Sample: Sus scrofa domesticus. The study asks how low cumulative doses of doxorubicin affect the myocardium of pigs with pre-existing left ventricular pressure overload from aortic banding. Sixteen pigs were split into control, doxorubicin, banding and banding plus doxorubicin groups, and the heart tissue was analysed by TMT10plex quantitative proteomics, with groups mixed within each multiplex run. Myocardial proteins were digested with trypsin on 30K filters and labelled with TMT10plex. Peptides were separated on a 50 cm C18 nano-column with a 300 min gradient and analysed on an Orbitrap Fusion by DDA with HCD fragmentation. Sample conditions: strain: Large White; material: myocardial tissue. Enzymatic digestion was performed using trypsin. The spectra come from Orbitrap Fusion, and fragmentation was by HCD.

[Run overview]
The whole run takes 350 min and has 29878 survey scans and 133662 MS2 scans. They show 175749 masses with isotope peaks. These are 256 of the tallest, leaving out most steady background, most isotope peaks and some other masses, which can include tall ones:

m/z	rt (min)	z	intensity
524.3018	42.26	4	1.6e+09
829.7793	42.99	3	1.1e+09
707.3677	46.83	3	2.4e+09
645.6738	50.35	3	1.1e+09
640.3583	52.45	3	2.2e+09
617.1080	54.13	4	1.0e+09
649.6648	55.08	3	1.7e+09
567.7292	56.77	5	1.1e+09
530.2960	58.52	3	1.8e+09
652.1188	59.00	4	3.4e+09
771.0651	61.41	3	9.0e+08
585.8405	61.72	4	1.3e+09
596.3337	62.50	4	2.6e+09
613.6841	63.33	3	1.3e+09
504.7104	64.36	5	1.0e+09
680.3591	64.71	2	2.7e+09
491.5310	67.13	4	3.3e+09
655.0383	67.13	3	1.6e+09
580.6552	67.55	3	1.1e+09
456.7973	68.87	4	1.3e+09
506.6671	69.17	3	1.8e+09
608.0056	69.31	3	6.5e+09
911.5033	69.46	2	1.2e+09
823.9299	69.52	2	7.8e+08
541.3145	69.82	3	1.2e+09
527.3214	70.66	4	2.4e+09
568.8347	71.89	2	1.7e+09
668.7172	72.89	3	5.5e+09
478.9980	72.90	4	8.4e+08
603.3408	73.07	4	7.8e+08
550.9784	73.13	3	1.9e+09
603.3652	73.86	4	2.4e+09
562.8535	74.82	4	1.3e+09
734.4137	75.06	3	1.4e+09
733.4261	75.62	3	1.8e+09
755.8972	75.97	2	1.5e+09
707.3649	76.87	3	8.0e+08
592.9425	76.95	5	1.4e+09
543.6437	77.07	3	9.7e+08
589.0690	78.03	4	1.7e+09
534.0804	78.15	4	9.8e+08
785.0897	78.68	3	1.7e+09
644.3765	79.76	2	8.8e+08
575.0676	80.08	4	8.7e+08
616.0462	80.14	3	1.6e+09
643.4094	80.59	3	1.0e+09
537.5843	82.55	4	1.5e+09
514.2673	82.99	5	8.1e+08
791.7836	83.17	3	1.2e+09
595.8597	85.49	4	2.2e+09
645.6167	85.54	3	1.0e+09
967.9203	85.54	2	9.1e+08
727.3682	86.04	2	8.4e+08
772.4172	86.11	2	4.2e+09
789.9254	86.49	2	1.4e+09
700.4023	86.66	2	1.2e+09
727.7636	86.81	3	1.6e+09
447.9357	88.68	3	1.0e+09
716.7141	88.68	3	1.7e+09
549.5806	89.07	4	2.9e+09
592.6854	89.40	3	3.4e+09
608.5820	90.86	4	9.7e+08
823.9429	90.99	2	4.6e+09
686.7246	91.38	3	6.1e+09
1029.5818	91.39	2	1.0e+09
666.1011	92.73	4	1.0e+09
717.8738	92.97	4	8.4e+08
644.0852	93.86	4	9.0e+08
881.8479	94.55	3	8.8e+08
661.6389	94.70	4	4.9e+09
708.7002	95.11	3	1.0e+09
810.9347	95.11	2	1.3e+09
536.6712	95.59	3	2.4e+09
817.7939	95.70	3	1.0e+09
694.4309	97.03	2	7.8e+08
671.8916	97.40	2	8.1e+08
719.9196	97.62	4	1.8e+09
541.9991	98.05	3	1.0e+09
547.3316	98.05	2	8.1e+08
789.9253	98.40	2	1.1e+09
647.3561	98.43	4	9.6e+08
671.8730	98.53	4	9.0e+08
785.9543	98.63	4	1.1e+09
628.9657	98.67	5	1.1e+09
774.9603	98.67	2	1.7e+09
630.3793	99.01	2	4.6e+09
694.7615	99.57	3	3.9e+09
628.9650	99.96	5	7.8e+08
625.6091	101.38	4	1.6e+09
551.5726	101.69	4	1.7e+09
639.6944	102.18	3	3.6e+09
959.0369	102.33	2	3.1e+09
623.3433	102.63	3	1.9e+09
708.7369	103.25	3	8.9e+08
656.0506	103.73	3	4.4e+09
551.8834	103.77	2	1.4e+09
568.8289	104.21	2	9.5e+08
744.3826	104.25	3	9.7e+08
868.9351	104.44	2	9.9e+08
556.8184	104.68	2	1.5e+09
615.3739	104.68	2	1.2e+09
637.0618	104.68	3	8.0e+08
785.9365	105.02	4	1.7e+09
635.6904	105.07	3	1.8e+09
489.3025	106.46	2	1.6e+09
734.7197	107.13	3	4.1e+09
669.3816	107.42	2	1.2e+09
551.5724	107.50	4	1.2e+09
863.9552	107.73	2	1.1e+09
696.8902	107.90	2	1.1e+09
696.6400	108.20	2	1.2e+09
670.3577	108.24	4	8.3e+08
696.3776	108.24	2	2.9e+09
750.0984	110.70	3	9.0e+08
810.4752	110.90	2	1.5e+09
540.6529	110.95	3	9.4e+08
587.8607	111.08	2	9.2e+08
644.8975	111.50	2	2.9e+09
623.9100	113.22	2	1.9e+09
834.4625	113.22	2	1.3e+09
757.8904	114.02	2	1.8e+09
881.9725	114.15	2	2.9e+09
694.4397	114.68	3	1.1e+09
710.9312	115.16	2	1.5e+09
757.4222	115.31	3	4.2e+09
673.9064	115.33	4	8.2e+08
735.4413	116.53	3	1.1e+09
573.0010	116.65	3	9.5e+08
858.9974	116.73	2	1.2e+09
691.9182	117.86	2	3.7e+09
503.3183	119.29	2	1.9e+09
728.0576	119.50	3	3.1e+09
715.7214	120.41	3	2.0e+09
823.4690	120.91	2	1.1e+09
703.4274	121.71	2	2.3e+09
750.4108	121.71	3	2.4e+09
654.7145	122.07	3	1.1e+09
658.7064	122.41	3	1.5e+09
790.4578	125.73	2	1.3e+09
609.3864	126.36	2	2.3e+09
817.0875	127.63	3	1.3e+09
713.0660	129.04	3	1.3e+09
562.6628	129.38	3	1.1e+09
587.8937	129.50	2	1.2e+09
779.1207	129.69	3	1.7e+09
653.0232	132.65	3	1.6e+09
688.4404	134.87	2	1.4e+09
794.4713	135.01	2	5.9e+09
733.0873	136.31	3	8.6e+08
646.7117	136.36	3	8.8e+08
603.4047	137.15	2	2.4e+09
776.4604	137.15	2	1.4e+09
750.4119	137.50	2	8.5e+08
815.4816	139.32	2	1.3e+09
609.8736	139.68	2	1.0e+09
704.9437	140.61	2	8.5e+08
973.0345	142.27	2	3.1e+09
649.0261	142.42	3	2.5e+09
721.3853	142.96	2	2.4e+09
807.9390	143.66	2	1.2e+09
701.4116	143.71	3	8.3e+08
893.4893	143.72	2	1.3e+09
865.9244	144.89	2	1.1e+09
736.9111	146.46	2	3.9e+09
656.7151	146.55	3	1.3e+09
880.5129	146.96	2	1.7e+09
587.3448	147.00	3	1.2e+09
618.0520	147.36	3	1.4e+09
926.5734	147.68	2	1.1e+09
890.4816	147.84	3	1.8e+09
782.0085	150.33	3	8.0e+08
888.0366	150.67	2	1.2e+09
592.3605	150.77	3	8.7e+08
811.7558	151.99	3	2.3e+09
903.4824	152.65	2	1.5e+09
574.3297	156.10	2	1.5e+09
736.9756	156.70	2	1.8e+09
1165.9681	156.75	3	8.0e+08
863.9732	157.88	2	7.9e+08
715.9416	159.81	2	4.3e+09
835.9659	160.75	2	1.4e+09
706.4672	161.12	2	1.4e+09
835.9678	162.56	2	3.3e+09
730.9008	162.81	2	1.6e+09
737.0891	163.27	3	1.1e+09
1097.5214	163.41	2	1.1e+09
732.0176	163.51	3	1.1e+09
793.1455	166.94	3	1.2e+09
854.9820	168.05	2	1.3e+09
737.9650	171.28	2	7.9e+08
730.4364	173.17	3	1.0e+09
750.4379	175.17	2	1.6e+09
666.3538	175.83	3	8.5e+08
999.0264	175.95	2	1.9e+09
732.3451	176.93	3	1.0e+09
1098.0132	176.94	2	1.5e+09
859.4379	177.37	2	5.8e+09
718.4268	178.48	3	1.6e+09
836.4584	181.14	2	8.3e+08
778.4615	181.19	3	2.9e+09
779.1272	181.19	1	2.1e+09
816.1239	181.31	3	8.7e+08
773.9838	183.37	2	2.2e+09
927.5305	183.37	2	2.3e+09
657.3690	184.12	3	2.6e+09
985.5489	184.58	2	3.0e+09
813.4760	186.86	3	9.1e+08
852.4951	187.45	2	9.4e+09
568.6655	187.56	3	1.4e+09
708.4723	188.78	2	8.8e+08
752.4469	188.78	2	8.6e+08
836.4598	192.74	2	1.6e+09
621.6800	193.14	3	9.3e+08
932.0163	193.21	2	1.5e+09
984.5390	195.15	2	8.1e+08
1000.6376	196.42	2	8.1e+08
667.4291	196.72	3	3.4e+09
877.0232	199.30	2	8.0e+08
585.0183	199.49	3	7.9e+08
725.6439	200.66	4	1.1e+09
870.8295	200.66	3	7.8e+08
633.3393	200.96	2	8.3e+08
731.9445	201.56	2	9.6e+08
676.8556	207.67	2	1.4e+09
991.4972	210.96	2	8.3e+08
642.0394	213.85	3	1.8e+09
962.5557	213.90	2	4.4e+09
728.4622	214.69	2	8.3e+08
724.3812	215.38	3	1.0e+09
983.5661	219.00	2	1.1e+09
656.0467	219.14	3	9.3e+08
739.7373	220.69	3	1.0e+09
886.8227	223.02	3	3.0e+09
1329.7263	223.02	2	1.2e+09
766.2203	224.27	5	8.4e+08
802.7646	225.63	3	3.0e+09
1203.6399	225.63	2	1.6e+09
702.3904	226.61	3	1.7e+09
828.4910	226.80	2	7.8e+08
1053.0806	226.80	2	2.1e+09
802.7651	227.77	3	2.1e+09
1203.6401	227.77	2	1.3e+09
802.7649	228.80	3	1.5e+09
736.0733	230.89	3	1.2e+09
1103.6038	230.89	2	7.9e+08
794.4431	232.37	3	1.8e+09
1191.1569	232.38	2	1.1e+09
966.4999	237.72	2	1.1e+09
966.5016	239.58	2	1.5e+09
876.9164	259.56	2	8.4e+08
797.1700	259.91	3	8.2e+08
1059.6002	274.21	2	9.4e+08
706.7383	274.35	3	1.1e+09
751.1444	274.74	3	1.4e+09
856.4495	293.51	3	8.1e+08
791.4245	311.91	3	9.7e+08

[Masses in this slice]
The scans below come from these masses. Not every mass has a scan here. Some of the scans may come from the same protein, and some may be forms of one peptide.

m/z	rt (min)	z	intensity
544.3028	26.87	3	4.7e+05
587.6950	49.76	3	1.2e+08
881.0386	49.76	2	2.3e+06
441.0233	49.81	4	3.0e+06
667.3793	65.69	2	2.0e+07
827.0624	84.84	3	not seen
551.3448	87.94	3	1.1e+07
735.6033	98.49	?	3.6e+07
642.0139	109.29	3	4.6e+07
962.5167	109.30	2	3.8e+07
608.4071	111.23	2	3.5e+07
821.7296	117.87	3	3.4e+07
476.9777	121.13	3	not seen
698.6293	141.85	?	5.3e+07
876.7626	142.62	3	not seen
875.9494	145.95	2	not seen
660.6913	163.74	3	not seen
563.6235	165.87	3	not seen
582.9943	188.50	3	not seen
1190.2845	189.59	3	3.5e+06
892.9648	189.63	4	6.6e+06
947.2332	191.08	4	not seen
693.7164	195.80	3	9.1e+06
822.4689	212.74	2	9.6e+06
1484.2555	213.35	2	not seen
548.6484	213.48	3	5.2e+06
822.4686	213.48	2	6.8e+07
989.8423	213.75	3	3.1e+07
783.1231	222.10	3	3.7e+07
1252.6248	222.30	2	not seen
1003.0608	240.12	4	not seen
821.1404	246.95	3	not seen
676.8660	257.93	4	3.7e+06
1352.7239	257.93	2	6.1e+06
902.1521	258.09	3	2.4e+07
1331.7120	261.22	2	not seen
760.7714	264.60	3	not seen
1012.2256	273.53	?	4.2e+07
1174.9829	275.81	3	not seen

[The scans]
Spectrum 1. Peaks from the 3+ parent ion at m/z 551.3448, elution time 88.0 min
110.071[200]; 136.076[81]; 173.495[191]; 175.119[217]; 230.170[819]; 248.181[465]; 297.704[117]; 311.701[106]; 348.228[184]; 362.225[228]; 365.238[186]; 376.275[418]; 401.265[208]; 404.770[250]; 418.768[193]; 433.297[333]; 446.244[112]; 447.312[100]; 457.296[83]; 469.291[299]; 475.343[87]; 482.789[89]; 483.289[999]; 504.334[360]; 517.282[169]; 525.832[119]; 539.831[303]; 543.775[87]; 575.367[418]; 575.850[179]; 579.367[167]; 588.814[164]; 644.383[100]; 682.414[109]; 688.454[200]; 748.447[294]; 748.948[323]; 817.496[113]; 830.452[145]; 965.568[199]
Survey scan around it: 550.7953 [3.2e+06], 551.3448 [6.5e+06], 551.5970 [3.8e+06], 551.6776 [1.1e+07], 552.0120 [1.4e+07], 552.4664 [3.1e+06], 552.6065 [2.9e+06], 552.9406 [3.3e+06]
Possible identities: no confident match

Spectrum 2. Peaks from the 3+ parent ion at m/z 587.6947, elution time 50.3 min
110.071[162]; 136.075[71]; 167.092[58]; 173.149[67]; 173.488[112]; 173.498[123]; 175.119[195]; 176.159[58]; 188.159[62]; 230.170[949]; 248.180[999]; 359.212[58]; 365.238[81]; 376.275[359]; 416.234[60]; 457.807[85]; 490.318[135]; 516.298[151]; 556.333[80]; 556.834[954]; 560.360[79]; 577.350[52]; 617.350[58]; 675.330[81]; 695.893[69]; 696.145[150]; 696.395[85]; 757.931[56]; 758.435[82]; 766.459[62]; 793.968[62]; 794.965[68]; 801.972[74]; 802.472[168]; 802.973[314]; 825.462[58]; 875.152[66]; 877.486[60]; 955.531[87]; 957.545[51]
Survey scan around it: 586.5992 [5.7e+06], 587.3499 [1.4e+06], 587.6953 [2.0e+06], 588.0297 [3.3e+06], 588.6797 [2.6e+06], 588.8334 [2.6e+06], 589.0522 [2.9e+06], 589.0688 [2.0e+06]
Possible identities:
1) [TMT6plex]-VK[TMT6plex]VEEEVNK[TMT6plex] | 0.90
Ions assigned:
y1	376.275
y2	490.318
b4²⁺	457.807
tag ion	230.170

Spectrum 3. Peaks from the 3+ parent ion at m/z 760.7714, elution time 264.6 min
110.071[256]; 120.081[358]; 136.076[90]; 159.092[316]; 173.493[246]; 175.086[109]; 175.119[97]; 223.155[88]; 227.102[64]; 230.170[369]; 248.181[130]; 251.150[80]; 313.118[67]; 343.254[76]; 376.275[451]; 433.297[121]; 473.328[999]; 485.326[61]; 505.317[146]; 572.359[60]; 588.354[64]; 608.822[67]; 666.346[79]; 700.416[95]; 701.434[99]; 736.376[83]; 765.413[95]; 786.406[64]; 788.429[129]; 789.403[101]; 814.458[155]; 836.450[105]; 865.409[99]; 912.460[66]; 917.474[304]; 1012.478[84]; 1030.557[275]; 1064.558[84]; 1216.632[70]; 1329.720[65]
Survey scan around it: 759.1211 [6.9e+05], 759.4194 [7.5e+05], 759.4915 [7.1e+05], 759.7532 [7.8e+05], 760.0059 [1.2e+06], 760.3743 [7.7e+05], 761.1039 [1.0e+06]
Possible identities:
1) [TMT6plex]-AGTTLDEIWLHILDPK[TMT6plex] | 0.99
Ions assigned:
y1	376.275
y2	473.328
y3	588.354
y4	701.434
b6	788.429
b7	917.474
b8	1030.557
b9	1216.632
b10	1329.720
internal LH-CO	223.155
internal LH	251.150
imm H	110.071
imm W	159.092
tag ion	230.170

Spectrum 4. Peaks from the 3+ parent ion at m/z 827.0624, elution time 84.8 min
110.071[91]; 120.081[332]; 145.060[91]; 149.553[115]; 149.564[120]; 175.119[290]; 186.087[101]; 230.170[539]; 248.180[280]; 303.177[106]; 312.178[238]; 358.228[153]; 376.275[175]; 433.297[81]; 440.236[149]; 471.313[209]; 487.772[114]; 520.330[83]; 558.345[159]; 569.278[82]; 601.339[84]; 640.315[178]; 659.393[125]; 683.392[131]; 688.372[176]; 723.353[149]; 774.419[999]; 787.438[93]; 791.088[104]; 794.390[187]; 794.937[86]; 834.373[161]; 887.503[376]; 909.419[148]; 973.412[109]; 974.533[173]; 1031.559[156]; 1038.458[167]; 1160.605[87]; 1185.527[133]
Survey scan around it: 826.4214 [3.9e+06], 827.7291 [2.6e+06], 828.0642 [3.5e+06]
Possible identities:
1) [TMT6plex]-QLSTDLSGQAFEDAM[Oxidation]AEHQR | 0.99
Ions assigned:
y1	175.119
y2	303.177
y3	440.236
y4	569.278
y5	640.315
y8	973.412
b1	358.228
b2	471.313
b3	558.345
b4	659.393
b5	774.419
b6	887.503
b7	974.533
b8	1031.559
y6-CH4SO	723.353
y7-CH4SO	794.390
y8-CH4SO	909.419
y9-CH4SO	1038.458
y10-CH4SO	1185.527
internal SG	145.060
internal GQ	186.087
imm H	110.071
imm F	120.081
tag ion	230.170

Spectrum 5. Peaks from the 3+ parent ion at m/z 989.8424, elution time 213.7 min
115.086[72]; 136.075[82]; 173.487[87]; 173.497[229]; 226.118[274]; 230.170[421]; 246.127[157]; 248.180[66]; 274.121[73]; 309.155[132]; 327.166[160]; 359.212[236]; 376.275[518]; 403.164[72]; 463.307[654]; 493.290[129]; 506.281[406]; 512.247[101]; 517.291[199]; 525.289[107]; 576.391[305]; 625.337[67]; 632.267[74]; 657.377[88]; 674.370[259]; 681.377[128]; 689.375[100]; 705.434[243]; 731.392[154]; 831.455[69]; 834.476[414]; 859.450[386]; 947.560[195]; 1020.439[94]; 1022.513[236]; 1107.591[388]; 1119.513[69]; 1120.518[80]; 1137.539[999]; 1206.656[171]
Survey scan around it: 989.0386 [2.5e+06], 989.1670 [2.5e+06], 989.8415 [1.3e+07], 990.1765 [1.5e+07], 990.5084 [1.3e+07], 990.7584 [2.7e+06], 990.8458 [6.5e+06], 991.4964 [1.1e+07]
Possible identities:
1) [TMT6plex]-EFPAGQYDPQTGAGLVC[Carbamidomethyl]IEELSK[TMT6plex] | 0.99
Ions assigned:
y1	376.275
y2	463.307
y3	576.391
y4	705.434
y5	834.476
y6	947.560
y7	1107.591
y8	1206.656
b1	359.212
b2	506.281
b4	674.370
b5	731.392
b6	859.450
b7	1022.513
b8	1137.539
b8-NH3	1120.518
a6	831.455
internal PQ	226.118
internal C[Carbamidomethyl]I-CO	246.127
internal C[Carbamidomethyl]I	274.121
internal PQT-H2O	309.155
internal PQT	327.166
internal C[Carbamidomethyl]IE	403.164
internal PQTGAG	512.247
internal PAGQYD	632.267
imm Y	136.075
tag ion	230.170

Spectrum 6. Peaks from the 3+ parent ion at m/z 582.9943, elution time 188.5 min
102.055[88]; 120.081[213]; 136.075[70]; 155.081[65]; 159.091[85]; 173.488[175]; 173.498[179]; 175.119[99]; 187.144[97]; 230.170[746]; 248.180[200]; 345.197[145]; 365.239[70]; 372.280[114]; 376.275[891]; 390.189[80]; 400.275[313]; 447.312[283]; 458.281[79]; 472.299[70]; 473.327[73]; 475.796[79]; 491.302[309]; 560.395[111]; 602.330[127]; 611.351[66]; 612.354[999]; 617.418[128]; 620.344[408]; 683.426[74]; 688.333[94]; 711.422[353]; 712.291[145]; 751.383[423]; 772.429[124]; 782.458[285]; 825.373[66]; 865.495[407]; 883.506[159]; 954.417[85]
Possible identities:
1) [TMT6plex]-GLPDVATIMEDK[TMT6plex] | 0.99
Ions assigned:
y1	376.275
y2	491.302
y3	620.344
y4	751.383
b2	400.275
b4	612.354
b5	711.422
b6	782.458
b7	883.506
y3-H2O	602.330
b7-H2O	865.495
a2	372.280
a5	683.426
imm E	102.055
tag ion	230.170

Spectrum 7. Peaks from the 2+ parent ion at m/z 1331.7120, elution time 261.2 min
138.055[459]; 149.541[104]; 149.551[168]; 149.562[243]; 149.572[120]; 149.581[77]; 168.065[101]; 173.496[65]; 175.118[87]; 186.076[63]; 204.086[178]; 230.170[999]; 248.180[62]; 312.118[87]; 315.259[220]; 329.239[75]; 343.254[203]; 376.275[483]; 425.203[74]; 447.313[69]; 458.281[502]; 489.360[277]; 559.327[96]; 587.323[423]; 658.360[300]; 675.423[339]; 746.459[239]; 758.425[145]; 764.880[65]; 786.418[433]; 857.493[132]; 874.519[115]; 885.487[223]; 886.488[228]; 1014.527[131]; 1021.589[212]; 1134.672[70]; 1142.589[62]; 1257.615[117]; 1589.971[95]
Possible identities: unidentified
A peptide near this m/z would explain some peaks: [TMT6plex]-IDEAQVEQDAQALFQAGELK[TMT6plex], 2+, precursor 1331.21. Ions: y1 376.275, b2 458.281, y2 489.360, b3 587.323, b4 658.360, y4 675.423, y5 746.459, b5 786.418, y6 874.519, b6 885.487, b7 1014.527, y7 1021.589, y8 1134.672, b8 1142.589, b9 1257.615

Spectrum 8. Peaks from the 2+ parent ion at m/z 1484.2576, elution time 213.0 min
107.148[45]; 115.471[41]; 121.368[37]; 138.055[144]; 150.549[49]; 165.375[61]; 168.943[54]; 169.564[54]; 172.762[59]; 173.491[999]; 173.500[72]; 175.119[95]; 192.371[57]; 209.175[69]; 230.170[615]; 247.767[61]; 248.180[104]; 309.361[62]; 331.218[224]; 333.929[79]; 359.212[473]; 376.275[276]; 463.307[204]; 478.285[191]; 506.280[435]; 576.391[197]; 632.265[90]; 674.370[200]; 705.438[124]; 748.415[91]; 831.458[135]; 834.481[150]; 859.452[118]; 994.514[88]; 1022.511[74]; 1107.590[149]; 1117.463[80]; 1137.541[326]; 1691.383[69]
The same neutral mass as scan 5, at another charge. The peaks in common include scan 5's b7, b8, y1, y2, y3, y4, y5 and y7.
Possible identities:
1) [TMT6plex]-EFPAGQYDPQTGAGLVC[Carbamidomethyl]IEELSK[TMT6plex] | 0.99
Ions assigned:
y1	376.275
y2	463.307
y3	576.391
y4	705.438
y5	834.481
y7	1107.590
b1	359.212
b2	506.280
b4	674.370
b6	859.452
b7	1022.511
b8	1137.541
a1	331.218
a2	478.285
a6	831.458
a7	994.514
internal PAGQYD	632.265
tag ion	230.170

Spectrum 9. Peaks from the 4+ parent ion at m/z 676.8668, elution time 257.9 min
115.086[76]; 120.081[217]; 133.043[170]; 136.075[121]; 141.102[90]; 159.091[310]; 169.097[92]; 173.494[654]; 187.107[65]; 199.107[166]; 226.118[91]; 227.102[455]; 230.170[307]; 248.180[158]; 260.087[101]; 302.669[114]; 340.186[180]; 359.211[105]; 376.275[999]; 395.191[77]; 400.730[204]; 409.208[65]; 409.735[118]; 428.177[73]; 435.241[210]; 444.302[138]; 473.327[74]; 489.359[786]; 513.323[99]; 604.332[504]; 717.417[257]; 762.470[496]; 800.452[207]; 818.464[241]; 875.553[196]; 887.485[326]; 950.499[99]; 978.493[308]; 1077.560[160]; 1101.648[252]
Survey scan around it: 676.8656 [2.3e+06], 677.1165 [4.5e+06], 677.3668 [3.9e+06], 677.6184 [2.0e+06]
Possible identities:
1) [TMT6plex]-TLC[Carbamidomethyl]LTC[Carbamidomethyl]VVSGDPAPEISWLK[TMT6plex] | 0.99
Ions assigned:
y1	376.275
y2	489.359
y4	762.470
y5	875.553
y7	1101.648
b2	444.302
b3	604.332
b4	717.417
b5	818.464
b6	978.493
b7	1077.560
b5-H2O	800.452
a6	950.499
internal PA-CO	141.102
internal PA	169.097
internal VS	187.107
internal PE-CO	199.107
internal PE	227.102
internal SGD	260.087
internal PEI	340.186
internal PAPE	395.191
imm C(cam)	133.043
imm W	159.091
tag ion	230.170

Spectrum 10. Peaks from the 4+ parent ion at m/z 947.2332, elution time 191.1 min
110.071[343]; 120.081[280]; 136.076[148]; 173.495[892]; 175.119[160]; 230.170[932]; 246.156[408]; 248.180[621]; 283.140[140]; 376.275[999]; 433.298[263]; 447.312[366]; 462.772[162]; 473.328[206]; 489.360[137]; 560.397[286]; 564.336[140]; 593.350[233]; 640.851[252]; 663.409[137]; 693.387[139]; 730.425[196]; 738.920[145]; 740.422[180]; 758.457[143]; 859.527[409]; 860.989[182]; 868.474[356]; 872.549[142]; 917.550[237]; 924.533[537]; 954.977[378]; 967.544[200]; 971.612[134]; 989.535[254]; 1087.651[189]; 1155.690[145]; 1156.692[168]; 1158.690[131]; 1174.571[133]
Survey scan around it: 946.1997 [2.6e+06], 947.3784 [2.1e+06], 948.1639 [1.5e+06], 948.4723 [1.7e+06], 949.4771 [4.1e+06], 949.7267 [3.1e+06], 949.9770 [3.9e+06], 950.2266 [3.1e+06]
Possible identities:
1) [TMT6plex]-TYVFQVQAVNSAGPGQPSMPTDPVLLEDRPDAR picked at isotope +1 | 0.85
2) something else | 0.15
Ions assigned:
y1	175.119
y2	246.156
y11²⁺	640.851
y17²⁺	954.977
b3	593.350
b4	740.422
b5	868.474
b6	967.544
internal PGQ	283.140
imm F	120.081
imm Y	136.076
tag ion	230.170

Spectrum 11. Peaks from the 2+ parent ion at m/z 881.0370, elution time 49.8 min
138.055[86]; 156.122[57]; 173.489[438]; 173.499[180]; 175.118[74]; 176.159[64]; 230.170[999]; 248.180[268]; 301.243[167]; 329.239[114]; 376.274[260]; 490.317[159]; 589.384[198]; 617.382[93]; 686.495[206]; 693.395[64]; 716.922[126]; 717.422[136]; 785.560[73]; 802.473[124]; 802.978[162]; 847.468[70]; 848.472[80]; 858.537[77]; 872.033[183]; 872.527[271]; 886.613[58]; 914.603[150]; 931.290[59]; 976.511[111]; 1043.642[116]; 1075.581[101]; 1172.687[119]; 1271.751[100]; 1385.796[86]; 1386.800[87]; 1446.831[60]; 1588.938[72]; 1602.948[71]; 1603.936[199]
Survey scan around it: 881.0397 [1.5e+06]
Possible identities:
1) [TMT6plex]-VK[TMT6plex]VEEEVNK[TMT6plex] | 0.99
Ions assigned:
y1	376.274
y2	490.317
y3	589.384
y5	847.468
y6	976.511
y7	1075.581
y8²⁺	716.922
b1	329.239
b2	686.495
b3	785.560
b4	914.603
b5	1043.642
b6	1172.687
b7	1271.751
b8	1385.796
a1	301.243
a4	886.613
parent-H2O²⁺	872.033
parent-NH3²⁺	872.527
tag ion	230.170
y8²⁺ M+1	717.422
b8 M+1	1386.800

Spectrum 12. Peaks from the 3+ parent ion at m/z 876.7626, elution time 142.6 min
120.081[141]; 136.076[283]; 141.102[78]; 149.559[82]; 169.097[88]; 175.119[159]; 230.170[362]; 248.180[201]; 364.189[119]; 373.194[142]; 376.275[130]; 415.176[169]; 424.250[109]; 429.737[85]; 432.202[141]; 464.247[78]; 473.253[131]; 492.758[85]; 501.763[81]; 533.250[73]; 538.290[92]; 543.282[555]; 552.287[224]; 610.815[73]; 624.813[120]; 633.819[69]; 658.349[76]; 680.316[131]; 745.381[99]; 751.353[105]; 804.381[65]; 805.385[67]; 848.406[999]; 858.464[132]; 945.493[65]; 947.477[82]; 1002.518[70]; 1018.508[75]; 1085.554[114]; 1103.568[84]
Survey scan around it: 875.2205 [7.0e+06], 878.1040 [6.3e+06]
Possible identities:
1) [TMT6plex]-MPWDAQRPGGGADGGAEGAGAARSR picked at isotope +1 | 0.50
2) [TMT6plex]-AC[Carbamidomethyl]GLGEGPQGSHGPPGHAGRAASDR | 0.15
3) something else | 0.35
More than one sequence is compatible with the scan.
Ions assigned, taking the likeliest candidate:
y1	175.119
y10	945.493
y10²⁺	473.253
y11	1002.518
y11²⁺	501.763
y16²⁺	680.316
y10-H2O²⁺	464.247
y11-H2O²⁺	492.758
b14-H2O²⁺	804.381

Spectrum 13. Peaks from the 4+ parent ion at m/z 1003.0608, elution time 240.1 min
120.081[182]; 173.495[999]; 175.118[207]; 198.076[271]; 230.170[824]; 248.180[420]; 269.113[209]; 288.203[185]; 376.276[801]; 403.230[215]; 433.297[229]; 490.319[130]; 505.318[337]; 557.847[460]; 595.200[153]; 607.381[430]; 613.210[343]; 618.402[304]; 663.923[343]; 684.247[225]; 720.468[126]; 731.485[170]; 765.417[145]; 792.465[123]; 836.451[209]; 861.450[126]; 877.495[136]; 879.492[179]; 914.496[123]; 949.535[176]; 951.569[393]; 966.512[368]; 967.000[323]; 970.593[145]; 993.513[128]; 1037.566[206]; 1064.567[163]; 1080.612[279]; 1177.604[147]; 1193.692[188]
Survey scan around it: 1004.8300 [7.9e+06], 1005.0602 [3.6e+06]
Possible identities:
1) [TMT6plex]-EK[TMT6plex]GLVEVIIQNLTEDDK[TMT6plex]GSYTAQLQDGK[TMT6plex] picked at isotope +1 | 0.75
2) [TMT6plex]-EK[TMT6plex]GLVEVIIQN[Deamidated]LTEDDK[TMT6plex]GSYTAQLQDGK[TMT6plex] | 0.10
3) something else | 0.15
A deamidated peptide is hard to tell from a heavier isotope of the unmodified one.
Ions assigned, taking the likeliest candidate:
y1	376.276
y2	433.297
y12²⁺	877.495
b6²⁺	557.847
b7²⁺	607.381
b8²⁺	663.923
b9²⁺	720.468
tag ion	230.170

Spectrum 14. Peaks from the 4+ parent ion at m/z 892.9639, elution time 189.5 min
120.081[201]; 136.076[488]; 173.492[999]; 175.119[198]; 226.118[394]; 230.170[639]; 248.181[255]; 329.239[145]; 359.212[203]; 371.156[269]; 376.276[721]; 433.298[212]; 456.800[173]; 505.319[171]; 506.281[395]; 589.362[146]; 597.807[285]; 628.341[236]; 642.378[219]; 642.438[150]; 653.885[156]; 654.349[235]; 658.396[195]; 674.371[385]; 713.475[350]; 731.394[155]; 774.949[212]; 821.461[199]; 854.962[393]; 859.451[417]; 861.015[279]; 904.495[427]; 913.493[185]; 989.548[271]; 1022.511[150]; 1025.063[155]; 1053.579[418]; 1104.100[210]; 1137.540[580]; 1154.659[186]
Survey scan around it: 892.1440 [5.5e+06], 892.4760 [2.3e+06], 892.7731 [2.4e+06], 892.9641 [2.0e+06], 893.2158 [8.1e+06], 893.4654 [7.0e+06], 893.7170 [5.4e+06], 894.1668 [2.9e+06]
Compared with scan 5, this peptide measures about 601.32 Da heavier. The peaks in common include scan 5's b1, b2, b4, b5, b6, b7, b8 and y1.
Possible identities:
1) [TMT6plex]-EFPAGQYDPQTGAGLVC[Carbamidomethyl]IEELSK[TMT6plex]EDK[TMT6plex] | 0.99
Ions assigned:
y1	376.276
y6²⁺	589.362
y7²⁺	653.885
y9²⁺	774.949
y10²⁺	854.962
y11²⁺	904.495
y13²⁺	989.548
y14²⁺	1025.063
y15²⁺	1053.579
y16²⁺	1104.100
b1	359.212
b2	506.281
b4	674.371
b5	731.394
b6	859.451
b7	1022.511
b8	1137.540
internal PQ	226.118
imm F	120.081
imm Y	136.076
tag ion	230.170

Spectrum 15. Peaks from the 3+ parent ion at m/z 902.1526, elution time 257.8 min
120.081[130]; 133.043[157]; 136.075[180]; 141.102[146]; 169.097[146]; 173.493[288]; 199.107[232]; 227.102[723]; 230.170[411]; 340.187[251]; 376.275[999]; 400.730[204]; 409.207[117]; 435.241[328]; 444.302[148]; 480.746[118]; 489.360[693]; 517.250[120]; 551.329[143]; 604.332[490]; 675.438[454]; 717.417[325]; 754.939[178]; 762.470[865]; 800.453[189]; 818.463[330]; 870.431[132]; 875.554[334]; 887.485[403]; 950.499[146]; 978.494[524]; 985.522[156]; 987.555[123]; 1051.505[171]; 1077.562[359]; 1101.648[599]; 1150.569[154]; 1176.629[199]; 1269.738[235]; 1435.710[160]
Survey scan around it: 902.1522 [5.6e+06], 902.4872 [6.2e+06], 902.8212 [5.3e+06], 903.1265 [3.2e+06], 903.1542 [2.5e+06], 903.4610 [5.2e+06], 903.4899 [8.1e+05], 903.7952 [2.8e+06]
The same neutral mass as scan 9, at another charge and at about the same time. Recurring here: scan 9's b5, b6, b7, y1, y2, y4, y5 and y7.
Possible identities:
1) [TMT6plex]-TLC[Carbamidomethyl]LTC[Carbamidomethyl]VVSGDPAPEISWLK[TMT6plex] | 0.99
Ions assigned:
y1	376.275
y2	489.360
y3	675.438
y4	762.470
y5	875.554
y7	1101.648
y7²⁺	551.329
y9	1269.738
b2	444.302
b3	604.332
b4	717.417
b5	818.463
b6	978.494
b7	1077.562
b8	1176.629
b11	1435.710
y16-H2O²⁺	985.522
b5-H2O	800.453
a6	950.499
internal PA-CO	141.102
internal PA	169.097
internal PE-CO	199.107
internal PE	227.102
internal PEI	340.187
imm C(cam)	133.043
tag ion	230.170

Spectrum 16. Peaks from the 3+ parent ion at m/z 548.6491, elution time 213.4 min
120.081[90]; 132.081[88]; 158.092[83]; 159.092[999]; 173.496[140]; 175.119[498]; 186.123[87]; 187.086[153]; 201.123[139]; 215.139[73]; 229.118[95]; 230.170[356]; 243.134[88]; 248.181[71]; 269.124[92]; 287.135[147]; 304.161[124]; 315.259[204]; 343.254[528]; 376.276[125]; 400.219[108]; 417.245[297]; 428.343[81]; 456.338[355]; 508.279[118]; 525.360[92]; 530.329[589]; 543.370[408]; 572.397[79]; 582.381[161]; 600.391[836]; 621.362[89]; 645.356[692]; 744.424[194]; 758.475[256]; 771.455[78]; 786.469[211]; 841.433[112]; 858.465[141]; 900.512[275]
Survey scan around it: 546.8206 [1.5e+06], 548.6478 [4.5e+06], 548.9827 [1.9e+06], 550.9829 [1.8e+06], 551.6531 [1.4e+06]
Possible identities:
1) [TMT6plex]-LISGWNVDILER | 0.99
Ions assigned:
y1	175.119
y2	304.161
y3	417.245
y4	530.329
y5	645.356
y6	744.424
y7	858.465
b1	343.254
b2	456.338
b3	543.370
b4	600.391
b5	786.469
b6	900.512
y1-NH3	158.092
y2-NH3	287.135
y3-NH3	400.219
y7-NH3	841.433
b3-H2O	525.360
b4-H2O	582.381
a1	315.259
a2	428.343
a4	572.397
a5	758.475
internal IS	201.123
internal LE-CO	215.139
internal DI	229.118
internal LE	243.134
imm W	159.092
tag ion	230.170

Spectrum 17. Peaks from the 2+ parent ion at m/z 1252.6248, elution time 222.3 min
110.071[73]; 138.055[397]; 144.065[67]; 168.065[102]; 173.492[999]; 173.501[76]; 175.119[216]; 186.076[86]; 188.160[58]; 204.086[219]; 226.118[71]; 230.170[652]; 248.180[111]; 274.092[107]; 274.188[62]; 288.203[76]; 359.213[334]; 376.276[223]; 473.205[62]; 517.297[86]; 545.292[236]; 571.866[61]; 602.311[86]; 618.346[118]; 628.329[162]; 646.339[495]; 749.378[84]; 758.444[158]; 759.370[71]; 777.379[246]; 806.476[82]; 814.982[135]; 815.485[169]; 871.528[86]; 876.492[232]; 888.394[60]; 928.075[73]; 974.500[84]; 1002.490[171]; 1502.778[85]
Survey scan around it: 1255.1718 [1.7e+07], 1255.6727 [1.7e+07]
Possible identities:
1) [TMT6plex]-EWTMPQPGPPYDVQVFEVR | 0.90
Ions assigned:
y1	175.119
y2	274.188
y7	876.492
b1	359.213
b2	545.292
b3	646.339
b4	777.379
b6	1002.490
y8-NH3	974.500
b3-H2O	628.329
b4-H2O	759.370
a2	517.297
a3	618.346
internal PPYD	473.205
tag ion	230.170

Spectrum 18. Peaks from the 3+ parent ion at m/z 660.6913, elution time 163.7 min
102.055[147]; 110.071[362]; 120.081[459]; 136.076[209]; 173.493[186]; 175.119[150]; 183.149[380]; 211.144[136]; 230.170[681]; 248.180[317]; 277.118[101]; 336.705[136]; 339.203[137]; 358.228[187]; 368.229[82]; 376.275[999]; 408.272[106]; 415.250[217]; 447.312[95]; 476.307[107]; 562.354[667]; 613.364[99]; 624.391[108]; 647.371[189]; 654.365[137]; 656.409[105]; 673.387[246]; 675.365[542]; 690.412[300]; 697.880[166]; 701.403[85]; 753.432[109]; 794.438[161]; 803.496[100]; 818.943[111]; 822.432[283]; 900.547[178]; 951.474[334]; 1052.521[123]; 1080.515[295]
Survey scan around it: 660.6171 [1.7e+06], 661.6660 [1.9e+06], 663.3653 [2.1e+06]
Possible identities:
1) [TMT6plex]-QGPYFEEPLQWK[TMT6plex] | 0.99
Ions assigned:
y1	376.275
y2	562.354
y3	690.412
y4	803.496
y5	900.547
b1	358.228
b2	415.250
b4	675.365
b5	822.432
b6	951.474
b7	1080.515
y3-NH3	673.387
a4	647.371
a5	794.438
a7	1052.521
internal PL-CO	183.149
internal PL	211.144
internal FE	277.118
internal PLQ	339.203
imm E	102.055
imm F	120.081
imm Y	136.076
tag ion	230.170

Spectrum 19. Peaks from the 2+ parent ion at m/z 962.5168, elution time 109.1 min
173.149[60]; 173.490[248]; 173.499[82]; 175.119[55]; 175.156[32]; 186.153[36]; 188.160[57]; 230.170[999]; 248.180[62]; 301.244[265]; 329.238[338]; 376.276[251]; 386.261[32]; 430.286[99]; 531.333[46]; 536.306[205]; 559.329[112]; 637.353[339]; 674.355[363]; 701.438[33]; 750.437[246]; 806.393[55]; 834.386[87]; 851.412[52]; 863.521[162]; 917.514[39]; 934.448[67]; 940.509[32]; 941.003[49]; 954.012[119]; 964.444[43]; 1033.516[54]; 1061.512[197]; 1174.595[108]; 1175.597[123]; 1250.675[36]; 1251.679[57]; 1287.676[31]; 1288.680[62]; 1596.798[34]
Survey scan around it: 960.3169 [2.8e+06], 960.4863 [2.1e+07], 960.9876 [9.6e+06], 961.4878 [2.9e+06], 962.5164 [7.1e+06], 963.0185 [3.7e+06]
Possible identities:
1) [TMT6plex]-VTEDC[Carbamidomethyl]QVLLTC[Carbamidomethyl]K[TMT6plex] | 0.99
Ions assigned:
y1	376.276
y2	536.306
y3	637.353
y4	750.437
y5	863.521
y8	1250.675
b1	329.238
b2	430.286
b3	559.329
b4	674.355
b5	834.386
b7	1061.512
b8	1174.595
b9	1287.676
a1	301.244
a3	531.333
a5	806.393
a7	1033.516
parent-NH3²⁺	954.012
tag ion	230.170
b8 M+1	1175.597

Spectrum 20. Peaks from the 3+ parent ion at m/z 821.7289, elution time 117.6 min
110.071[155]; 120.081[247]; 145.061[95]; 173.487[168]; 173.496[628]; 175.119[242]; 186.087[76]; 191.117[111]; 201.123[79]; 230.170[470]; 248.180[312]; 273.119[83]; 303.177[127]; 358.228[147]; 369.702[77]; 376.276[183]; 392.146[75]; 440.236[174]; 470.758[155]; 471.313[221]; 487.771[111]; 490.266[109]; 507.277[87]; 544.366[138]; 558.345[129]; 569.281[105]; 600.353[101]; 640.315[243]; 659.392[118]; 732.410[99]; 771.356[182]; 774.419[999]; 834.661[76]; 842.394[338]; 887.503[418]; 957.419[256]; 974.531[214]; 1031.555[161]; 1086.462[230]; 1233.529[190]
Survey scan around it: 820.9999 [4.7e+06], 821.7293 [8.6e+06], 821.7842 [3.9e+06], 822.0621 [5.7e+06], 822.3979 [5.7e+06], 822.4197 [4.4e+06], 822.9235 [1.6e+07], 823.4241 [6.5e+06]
Relative to scan 4, the neutral mass is about 16.00 Da lighter. Shared peaks include scan 4's b6, b7, b8, y1, y2, y3, y4 and y5. Moved by the same mass: scan 4's y8 to 957.419.
Possible identities:
1) [TMT6plex]-QLSTDLSGQAFEDAMAEHQR | 0.99
Ions assigned:
y1	175.119
y2	303.177
y3	440.236
y4	569.281
y5	640.315
y6	771.356
y7	842.394
y8	957.419
y9	1086.462
y10	1233.529
b1	358.228
b2	471.313
b3	558.345
b4	659.392
b5	774.419
b6	887.503
b7	974.531
b8	1031.555
internal SG	145.061
internal GQ	186.087
internal LS	201.123
internal SGQ	273.119
internal FED	392.146
imm H	110.071
imm F	120.081
tag ion	230.170

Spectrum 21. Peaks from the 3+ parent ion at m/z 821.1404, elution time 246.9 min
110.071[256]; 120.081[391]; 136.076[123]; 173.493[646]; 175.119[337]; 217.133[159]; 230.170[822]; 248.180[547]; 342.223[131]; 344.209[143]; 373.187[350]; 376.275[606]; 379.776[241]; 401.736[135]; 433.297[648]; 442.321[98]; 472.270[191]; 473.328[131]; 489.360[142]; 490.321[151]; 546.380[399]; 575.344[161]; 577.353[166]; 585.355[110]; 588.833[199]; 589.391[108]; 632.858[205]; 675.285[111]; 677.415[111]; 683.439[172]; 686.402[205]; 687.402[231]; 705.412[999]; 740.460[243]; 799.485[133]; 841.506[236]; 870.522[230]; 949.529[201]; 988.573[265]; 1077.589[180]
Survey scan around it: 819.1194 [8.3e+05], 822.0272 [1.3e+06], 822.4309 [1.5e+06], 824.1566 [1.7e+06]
Possible identities:
1) [TMT6plex]-NQITLALVDDEFDK[TMT6plex]LLR | 0.99
Ions assigned:
y1	175.119
y4²⁺	379.776
y7²⁺	575.344
y8²⁺	632.858
b1	344.209
b2	472.270
b3	585.355
b4	686.402
b5	799.485
b6	870.522
imm F	120.081
tag ion	230.170
Likely also present: [TMT6plex]-FLSQPFQVAEVFTGHLGK[TMT6plex], 3+, precursor 821.80. Ions: y1 376.275, y2 433.297, b2 490.321, y3 546.380, b3 577.353, y4 683.439, b4 705.412, y5 740.460, y6 841.506, b6 949.529, y7 988.573, b7 1077.589

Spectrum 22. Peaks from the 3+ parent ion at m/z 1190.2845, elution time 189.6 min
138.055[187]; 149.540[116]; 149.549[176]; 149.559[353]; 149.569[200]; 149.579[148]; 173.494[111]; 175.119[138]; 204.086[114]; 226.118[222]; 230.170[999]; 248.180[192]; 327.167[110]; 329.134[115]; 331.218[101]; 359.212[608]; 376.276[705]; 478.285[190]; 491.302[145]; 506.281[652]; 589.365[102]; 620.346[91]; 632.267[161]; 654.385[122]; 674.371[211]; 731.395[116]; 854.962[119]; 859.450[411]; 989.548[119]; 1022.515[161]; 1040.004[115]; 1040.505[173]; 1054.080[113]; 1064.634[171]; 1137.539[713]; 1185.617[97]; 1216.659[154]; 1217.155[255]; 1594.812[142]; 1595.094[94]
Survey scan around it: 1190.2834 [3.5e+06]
Same neutral mass as scan 14, in a different charge state and at about the same time. Shared peaks include that scan's b5, b6, b7, b8, y1, y6²⁺, y10²⁺ and y13²⁺.
Possible identities:
1) [TMT6plex]-EFPAGQYDPQTGAGLVC[Carbamidomethyl]IEELSK[TMT6plex]EDK[TMT6plex] | 0.99
Ions assigned:
y1	376.276
y2	491.302
y3	620.346
y5	1064.634
y6²⁺	589.365
y10²⁺	854.962
y13²⁺	989.548
y18²⁺	1216.659
b1	359.212
b2	506.281
b4	674.371
b5	731.395
b6	859.450
b7	1022.515
b8	1137.539
a1	331.218
a2	478.285
internal PQ	226.118
internal PQT	327.167
internal PAGQYD	632.267
tag ion	230.170
y18²⁺ M+1	1217.155

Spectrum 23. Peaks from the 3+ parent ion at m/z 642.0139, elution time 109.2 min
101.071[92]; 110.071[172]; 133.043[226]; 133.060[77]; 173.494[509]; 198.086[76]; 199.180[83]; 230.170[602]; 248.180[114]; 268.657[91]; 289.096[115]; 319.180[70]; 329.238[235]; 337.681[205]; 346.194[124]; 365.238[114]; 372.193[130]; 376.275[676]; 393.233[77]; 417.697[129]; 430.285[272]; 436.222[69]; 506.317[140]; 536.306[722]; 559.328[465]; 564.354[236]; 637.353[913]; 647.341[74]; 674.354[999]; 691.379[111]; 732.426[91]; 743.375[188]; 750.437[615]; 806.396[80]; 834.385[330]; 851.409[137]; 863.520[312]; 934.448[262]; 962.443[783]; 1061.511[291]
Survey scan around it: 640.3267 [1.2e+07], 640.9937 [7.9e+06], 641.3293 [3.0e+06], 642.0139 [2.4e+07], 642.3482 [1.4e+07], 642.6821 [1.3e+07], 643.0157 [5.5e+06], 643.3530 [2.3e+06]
The same neutral mass as scan 19, in a different charge state and at about the same time. Shared peaks include scan 19's b4, b5, b7, y1, y2, y3, y4 and y5.
Possible identities:
1) [TMT6plex]-VTEDC[Carbamidomethyl]QVLLTC[Carbamidomethyl]K[TMT6plex] | 0.99
Ions assigned:
y1	376.275
y2	536.306
y2²⁺	268.657
y3	637.353
y3²⁺	319.180
y4	750.437
y5	863.520
b1	329.238
b2	430.285
b3	559.328
b4	674.354
b5	834.385
b6	962.443
b7	1061.511
y4-H2O	732.426
a5	806.396
a6	934.448
internal C[Carbamidomethyl]Q	289.096
imm Q	101.071
imm C(cam)	133.043
tag ion	230.170

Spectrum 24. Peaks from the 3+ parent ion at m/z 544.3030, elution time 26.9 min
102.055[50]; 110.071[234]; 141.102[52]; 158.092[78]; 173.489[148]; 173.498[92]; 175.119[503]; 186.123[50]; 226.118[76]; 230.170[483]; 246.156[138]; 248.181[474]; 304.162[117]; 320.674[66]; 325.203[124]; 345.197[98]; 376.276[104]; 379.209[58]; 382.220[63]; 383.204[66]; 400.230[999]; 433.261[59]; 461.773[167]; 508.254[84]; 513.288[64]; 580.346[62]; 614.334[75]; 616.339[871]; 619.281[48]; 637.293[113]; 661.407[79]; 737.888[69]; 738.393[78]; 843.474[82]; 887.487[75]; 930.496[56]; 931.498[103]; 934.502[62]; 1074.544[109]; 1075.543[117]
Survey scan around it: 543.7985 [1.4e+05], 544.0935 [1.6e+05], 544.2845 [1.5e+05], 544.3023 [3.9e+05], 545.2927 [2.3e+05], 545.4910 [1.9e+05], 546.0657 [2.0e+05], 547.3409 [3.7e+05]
Possible identities:
1) [TMT6plex]-DYK[TMT6plex]GPPDPQR | 0.99
Ions assigned:
y1	175.119
y3	400.230
b1	345.197
b3²⁺	433.261
b4²⁺	461.773
b7²⁺	616.339
y1-NH3	158.092
y3-H2O	382.220
y3-NH3	383.204
internal PQ	226.118
tag ion	230.170

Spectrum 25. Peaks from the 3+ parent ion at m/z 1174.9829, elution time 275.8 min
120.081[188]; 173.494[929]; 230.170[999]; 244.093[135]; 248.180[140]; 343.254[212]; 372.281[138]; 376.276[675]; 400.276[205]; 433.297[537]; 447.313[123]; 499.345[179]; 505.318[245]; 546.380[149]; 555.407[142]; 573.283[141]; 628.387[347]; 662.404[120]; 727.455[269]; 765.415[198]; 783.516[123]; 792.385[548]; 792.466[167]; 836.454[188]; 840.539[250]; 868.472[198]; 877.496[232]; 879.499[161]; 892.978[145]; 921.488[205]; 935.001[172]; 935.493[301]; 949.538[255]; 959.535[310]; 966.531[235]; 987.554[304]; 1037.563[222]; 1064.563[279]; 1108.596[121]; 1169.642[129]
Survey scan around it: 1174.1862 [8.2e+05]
Possible identities:
1) [TMT6plex]-GLVEVIIQNLTEDDK[TMT6plex]GSYTAQLQDGK[TMT6plex] picked at isotope +1 | 0.90
Ions assigned:
y1	376.276
y2	433.297
y12²⁺	877.496
y13²⁺	935.001
b2	400.276
b3	499.345
b4	628.387
b5	727.455
b6	840.539
a2	372.281
tag ion	230.170

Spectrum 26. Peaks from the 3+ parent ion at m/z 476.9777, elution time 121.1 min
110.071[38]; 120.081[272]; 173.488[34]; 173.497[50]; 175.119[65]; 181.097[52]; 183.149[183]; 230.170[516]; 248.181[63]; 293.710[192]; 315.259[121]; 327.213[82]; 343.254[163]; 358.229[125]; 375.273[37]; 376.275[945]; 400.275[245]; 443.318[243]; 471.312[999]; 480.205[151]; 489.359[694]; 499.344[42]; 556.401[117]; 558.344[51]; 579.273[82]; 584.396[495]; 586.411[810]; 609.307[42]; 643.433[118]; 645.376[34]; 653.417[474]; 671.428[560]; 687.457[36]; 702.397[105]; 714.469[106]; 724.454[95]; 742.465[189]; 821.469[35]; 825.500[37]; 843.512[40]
Possible identities:
1) [TMT6plex]-IGALSATPLK[TMT6plex] | 0.99
Ions assigned:
y1	376.275
y2	489.359
y3	586.411
y3²⁺	293.710
y4	687.457
b1	343.254
b2	400.275
b3	471.312
b4	584.396
b5	671.428
b6	742.465
b7	843.512
b5-H2O	653.417
b6-H2O	724.454
b7-H2O	825.500
a1	315.259
a3	443.318
a4	556.401
a5	643.433
a6	714.469
tag ion	230.170

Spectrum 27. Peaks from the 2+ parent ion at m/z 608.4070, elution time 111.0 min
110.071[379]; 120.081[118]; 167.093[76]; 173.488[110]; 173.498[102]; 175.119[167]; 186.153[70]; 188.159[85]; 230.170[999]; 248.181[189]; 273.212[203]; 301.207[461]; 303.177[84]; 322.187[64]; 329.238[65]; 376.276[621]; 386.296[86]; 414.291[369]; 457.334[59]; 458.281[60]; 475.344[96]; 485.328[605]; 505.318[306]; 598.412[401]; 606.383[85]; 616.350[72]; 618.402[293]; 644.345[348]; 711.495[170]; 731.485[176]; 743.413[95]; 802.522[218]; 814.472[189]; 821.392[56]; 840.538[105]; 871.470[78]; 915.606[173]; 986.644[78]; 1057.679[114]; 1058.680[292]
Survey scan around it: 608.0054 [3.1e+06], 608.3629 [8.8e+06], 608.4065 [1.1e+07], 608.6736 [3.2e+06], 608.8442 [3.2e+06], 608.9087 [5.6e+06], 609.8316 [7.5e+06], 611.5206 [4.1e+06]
Possible identities:
1) [TMT6plex]-ALAIIEK[TMT6plex] | 0.85
2) [TMT6plex]-ALALLEK[TMT6plex] | 0.15
I/L variants: identical fragment masses.
Ions assigned, taking the likeliest candidate:
y1	376.276
y2	505.318
y3	618.402
y4	731.485
y5	802.522
y6	915.606
b1	301.207
b2	414.291
b3	485.328
b4	598.412
b5	711.495
b6	840.538
a1	273.212
a2	386.296
a3	457.334
tag ion	230.170

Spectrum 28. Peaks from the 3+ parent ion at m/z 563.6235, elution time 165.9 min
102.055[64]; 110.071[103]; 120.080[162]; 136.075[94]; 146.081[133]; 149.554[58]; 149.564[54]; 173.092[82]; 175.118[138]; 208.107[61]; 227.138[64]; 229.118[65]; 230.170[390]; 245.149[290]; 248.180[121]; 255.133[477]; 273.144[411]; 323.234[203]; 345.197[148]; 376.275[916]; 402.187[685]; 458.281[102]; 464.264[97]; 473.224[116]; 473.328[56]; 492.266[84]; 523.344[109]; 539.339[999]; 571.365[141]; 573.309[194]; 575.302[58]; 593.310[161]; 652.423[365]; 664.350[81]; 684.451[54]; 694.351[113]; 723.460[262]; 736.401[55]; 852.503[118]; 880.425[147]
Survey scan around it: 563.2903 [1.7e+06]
Possible identities:
1) [Acetyl]-SETLSTSSMSFIK[TMT6plex] | 0.40
2) something else | 0.60
Ions assigned:
y1	376.275
y4	723.460
b4	473.224
a1	102.055
imm F	120.080
tag ion	230.170

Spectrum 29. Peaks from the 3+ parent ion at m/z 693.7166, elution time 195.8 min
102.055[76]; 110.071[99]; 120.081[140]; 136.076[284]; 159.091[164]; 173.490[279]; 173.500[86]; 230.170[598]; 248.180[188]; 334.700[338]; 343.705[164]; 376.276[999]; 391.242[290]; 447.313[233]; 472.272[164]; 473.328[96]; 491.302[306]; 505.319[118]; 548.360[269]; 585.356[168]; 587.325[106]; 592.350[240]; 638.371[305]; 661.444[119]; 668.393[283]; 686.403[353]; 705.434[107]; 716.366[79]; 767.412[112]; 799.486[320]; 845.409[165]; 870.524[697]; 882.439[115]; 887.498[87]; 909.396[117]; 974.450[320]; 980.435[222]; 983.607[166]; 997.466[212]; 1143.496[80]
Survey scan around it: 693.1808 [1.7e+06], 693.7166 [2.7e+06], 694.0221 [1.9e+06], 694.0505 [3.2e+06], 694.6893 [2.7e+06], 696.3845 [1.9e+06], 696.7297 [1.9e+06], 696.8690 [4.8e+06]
Compared with scan 21, the neutral mass is about 382.27 Da lighter. Recurring here: scan 21's b2, b3, b4, b5 and b6.
Possible identities:
1) [TMT6plex]-NQITLALVDDEFDK[TMT6plex] | 0.99
Ions assigned:
y1	376.276
y2	491.302
y3	638.371
y4	767.412
y5	882.439
y6	997.466
b2	472.272
b3	585.356
b4	686.403
b5	799.486
b6	870.524
b7	983.607
y6-NH3	980.435
b4-H2O	668.393
imm E	102.055
imm F	120.081
tag ion	230.170
Likely also present: [TMT6plex]-LEDEEEMNAELTAK[TMT6plex], 3+, precursor 694.02. Ions: y2 447.313, y3 548.360, b3 587.325, y4 661.444, b4 716.366, b5 845.409, b6 974.450

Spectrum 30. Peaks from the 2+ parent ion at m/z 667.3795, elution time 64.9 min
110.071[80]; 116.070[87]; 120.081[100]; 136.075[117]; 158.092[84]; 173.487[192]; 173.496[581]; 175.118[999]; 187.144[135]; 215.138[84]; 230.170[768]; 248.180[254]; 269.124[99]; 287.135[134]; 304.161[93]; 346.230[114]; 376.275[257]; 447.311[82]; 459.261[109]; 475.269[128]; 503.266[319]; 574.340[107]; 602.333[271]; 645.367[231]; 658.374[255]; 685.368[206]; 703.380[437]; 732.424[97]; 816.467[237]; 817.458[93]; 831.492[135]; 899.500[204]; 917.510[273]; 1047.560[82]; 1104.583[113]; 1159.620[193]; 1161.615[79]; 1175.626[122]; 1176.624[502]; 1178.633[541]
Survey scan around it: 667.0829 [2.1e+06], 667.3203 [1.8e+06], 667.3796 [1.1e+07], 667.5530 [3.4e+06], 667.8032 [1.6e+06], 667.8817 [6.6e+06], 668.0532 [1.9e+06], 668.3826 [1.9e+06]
Possible identities:
1) [TMT6plex]-GSEVTITIER | 0.99
Ions assigned:
y1	175.118
y2	304.161
y6	732.424
y7	831.492
y9	1047.560
b3	503.266
b4	602.333
b5	703.380
b6	816.467
b7	917.510
y1-NH3	158.092
y2-NH3	287.135
b5-H2O	685.368
b7-H2O	899.500
a2	346.230
a3	475.269
a4	574.340
parent-H2O²⁺	658.374
internal TI-CO	187.144
internal TI	215.138
tag ion	230.170

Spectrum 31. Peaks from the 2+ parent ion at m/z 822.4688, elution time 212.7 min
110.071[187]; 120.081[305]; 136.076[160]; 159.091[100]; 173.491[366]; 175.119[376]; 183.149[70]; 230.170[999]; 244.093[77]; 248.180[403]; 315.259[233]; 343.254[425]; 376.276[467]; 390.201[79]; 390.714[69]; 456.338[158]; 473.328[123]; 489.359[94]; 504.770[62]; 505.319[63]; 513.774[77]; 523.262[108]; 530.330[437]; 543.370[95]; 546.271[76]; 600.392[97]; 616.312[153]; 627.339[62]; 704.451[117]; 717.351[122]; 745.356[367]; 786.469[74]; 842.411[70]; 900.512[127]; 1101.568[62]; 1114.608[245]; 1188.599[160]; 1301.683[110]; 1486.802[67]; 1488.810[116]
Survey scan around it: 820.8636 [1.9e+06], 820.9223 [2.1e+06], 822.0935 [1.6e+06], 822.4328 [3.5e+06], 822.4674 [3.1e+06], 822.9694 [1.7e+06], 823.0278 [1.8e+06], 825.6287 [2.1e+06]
Same neutral mass as scan 16, in a different charge state. Recurring here: scan 16's b1, b2, b3, b4, b5, b6, y1 and y4.
Possible identities:
1) [TMT6plex]-LISGWNVDILER | 0.99
Ions assigned:
y1	175.119
y4	530.330
y9	1101.568
y10	1188.599
y11	1301.683
b1	343.254
b2	456.338
b3	543.370
b4	600.392
b5	786.469
b6	900.512
b8	1114.608
y5-H2O	627.339
y8-H2O²⁺	513.774
a1	315.259
imm W	159.091
tag ion	230.170

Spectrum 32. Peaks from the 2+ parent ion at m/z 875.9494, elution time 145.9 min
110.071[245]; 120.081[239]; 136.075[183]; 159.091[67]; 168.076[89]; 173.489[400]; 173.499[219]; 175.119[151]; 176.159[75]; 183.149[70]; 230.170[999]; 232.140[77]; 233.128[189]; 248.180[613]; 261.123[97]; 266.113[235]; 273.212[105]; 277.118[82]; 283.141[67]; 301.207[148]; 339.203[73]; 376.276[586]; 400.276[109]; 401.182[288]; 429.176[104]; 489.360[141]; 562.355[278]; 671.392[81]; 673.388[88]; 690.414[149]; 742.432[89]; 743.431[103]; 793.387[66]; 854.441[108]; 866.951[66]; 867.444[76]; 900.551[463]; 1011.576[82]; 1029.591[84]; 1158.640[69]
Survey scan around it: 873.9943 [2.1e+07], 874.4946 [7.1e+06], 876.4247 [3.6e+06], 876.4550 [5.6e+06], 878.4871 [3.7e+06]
Compared with scan 18, this peptide measures about 229.17 Da lighter. The peaks in common include that scan's y1, y2, y3 and y5.
Possible identities:
1) QGPYFEEPLQWK[TMT6plex] | 0.99
Ions assigned:
y1	376.276
y2	562.355
y3	690.414
y5	900.551
y6	1029.591
y7	1158.640
b3	283.141
y3-NH3	673.388
y6-H2O	1011.576
b2-H2O	168.076
b3-NH3	266.113
b4-NH3	429.176
parent-H2O²⁺	866.951
parent-NH3²⁺	867.444
internal PLQ	339.203
imm F	120.081
imm Y	136.075
imm W	159.091
tag ion	230.170

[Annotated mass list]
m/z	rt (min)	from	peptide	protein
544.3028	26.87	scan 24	[TMT6plex]-DYK[TMT6plex]GPPDPQR	MYOM3
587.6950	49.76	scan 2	[TMT6plex]-VK[TMT6plex]VEEEVNK[TMT6plex]	MYOM3
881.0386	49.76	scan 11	[TMT6plex]-VK[TMT6plex]VEEEVNK[TMT6plex]	MYOM3
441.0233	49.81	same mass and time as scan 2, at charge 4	[TMT6plex]-VK[TMT6plex]VEEEVNK[TMT6plex]	MYOM3
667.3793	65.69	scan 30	[TMT6plex]-GSEVTITIER	MYOM3
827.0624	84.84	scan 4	[TMT6plex]-QLSTDLSGQAFEDAM[Oxidation]AEHQR	MYOM3
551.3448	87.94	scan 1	not assigned	-
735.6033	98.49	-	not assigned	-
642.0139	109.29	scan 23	[TMT6plex]-VTEDC[Carbamidomethyl]QVLLTC[Carbamidomethyl]K[TMT6plex]	MYOM3
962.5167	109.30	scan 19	[TMT6plex]-VTEDC[Carbamidomethyl]QVLLTC[Carbamidomethyl]K[TMT6plex]	MYOM3
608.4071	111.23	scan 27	[TMT6plex]-ALAIIEK[TMT6plex]	MYOM3
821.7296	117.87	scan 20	[TMT6plex]-QLSTDLSGQAFEDAMAEHQR	MYOM3
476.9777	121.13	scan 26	[TMT6plex]-IGALSATPLK[TMT6plex]	MYOM3
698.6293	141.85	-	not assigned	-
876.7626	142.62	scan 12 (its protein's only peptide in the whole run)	[TMT6plex]-MPWDAQRPGGGADGGAEGAGAARSR picked at isotope +1 (only a guess)	ANKRD9, if the peptide is right (rests on one peptide)
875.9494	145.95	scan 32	QGPYFEEPLQWK[TMT6plex]	MYOM3
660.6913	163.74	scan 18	[TMT6plex]-QGPYFEEPLQWK[TMT6plex]	MYOM3
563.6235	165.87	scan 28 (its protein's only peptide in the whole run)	[Acetyl]-SETLSTSSMSFIK[TMT6plex] (only a guess)	Uncharacterized protein (A0A8D1U276), if the peptide is right (rests on one peptide)
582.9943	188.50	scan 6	[TMT6plex]-GLPDVATIMEDK[TMT6plex]	MYOM3
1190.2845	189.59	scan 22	[TMT6plex]-EFPAGQYDPQTGAGLVC[Carbamidomethyl]IEELSK[TMT6plex]EDK[TMT6plex]	MYOM3
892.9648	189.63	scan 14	[TMT6plex]-EFPAGQYDPQTGAGLVC[Carbamidomethyl]IEELSK[TMT6plex]EDK[TMT6plex]	MYOM3
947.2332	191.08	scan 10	[TMT6plex]-TYVFQVQAVNSAGPGQPSMPTDPVLLEDRPDAR picked at isotope +1	MYOM3
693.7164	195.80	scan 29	[TMT6plex]-NQITLALVDDEFDK[TMT6plex]	MYOM3
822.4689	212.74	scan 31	[TMT6plex]-LISGWNVDILER	MYOM3
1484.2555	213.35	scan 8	[TMT6plex]-EFPAGQYDPQTGAGLVC[Carbamidomethyl]IEELSK[TMT6plex]	MYOM3
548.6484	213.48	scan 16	[TMT6plex]-LISGWNVDILER	MYOM3
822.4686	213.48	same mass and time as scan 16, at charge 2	[TMT6plex]-LISGWNVDILER	MYOM3
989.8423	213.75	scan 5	[TMT6plex]-EFPAGQYDPQTGAGLVC[Carbamidomethyl]IEELSK[TMT6plex]	MYOM3
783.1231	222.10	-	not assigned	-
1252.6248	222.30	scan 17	[TMT6plex]-EWTMPQPGPPYDVQVFEVR	MYOM3
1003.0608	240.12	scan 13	[TMT6plex]-EK[TMT6plex]GLVEVIIQNLTEDDK[TMT6plex]GSYTAQLQDGK[TMT6plex] picked at isotope +1 (uncertain)	MYOM3
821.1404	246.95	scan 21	[TMT6plex]-NQITLALVDDEFDK[TMT6plex]LLR	MYOM3
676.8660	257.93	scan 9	[TMT6plex]-TLC[Carbamidomethyl]LTC[Carbamidomethyl]VVSGDPAPEISWLK[TMT6plex]	MYOM3
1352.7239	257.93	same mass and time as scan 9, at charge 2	[TMT6plex]-TLC[Carbamidomethyl]LTC[Carbamidomethyl]VVSGDPAPEISWLK[TMT6plex]	MYOM3
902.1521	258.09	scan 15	[TMT6plex]-TLC[Carbamidomethyl]LTC[Carbamidomethyl]VVSGDPAPEISWLK[TMT6plex]	MYOM3
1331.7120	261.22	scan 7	not assigned	-
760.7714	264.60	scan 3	[TMT6plex]-AGTTLDEIWLHILDPK[TMT6plex]	MYOM3
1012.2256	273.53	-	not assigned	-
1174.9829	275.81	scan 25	[TMT6plex]-GLVEVIIQNLTEDDK[TMT6plex]GSYTAQLQDGK[TMT6plex] picked at isotope +1	MYOM3

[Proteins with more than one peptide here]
- Scans 2, 3, 4, 5, 6, 8, 9, 10, 11, 13, 14, 15, 16, 17, 18, 19, 20, 21, 22, 23, 24, 25, 26, 27, 29, 30, 31 and 32: 20 peptides of Myomesin-3 (MYOM3, A0A287BKL4). These scans cover residues 798-816, 873-905, 937-955, 1010-1021, 1061-1088, 1091-1107, 1120-1143, 1161-1186, 1221-1230, 1271-1286, 1305-1324, 1327-1333, 1341-1372 and 1389-1398 of its 1438 residues.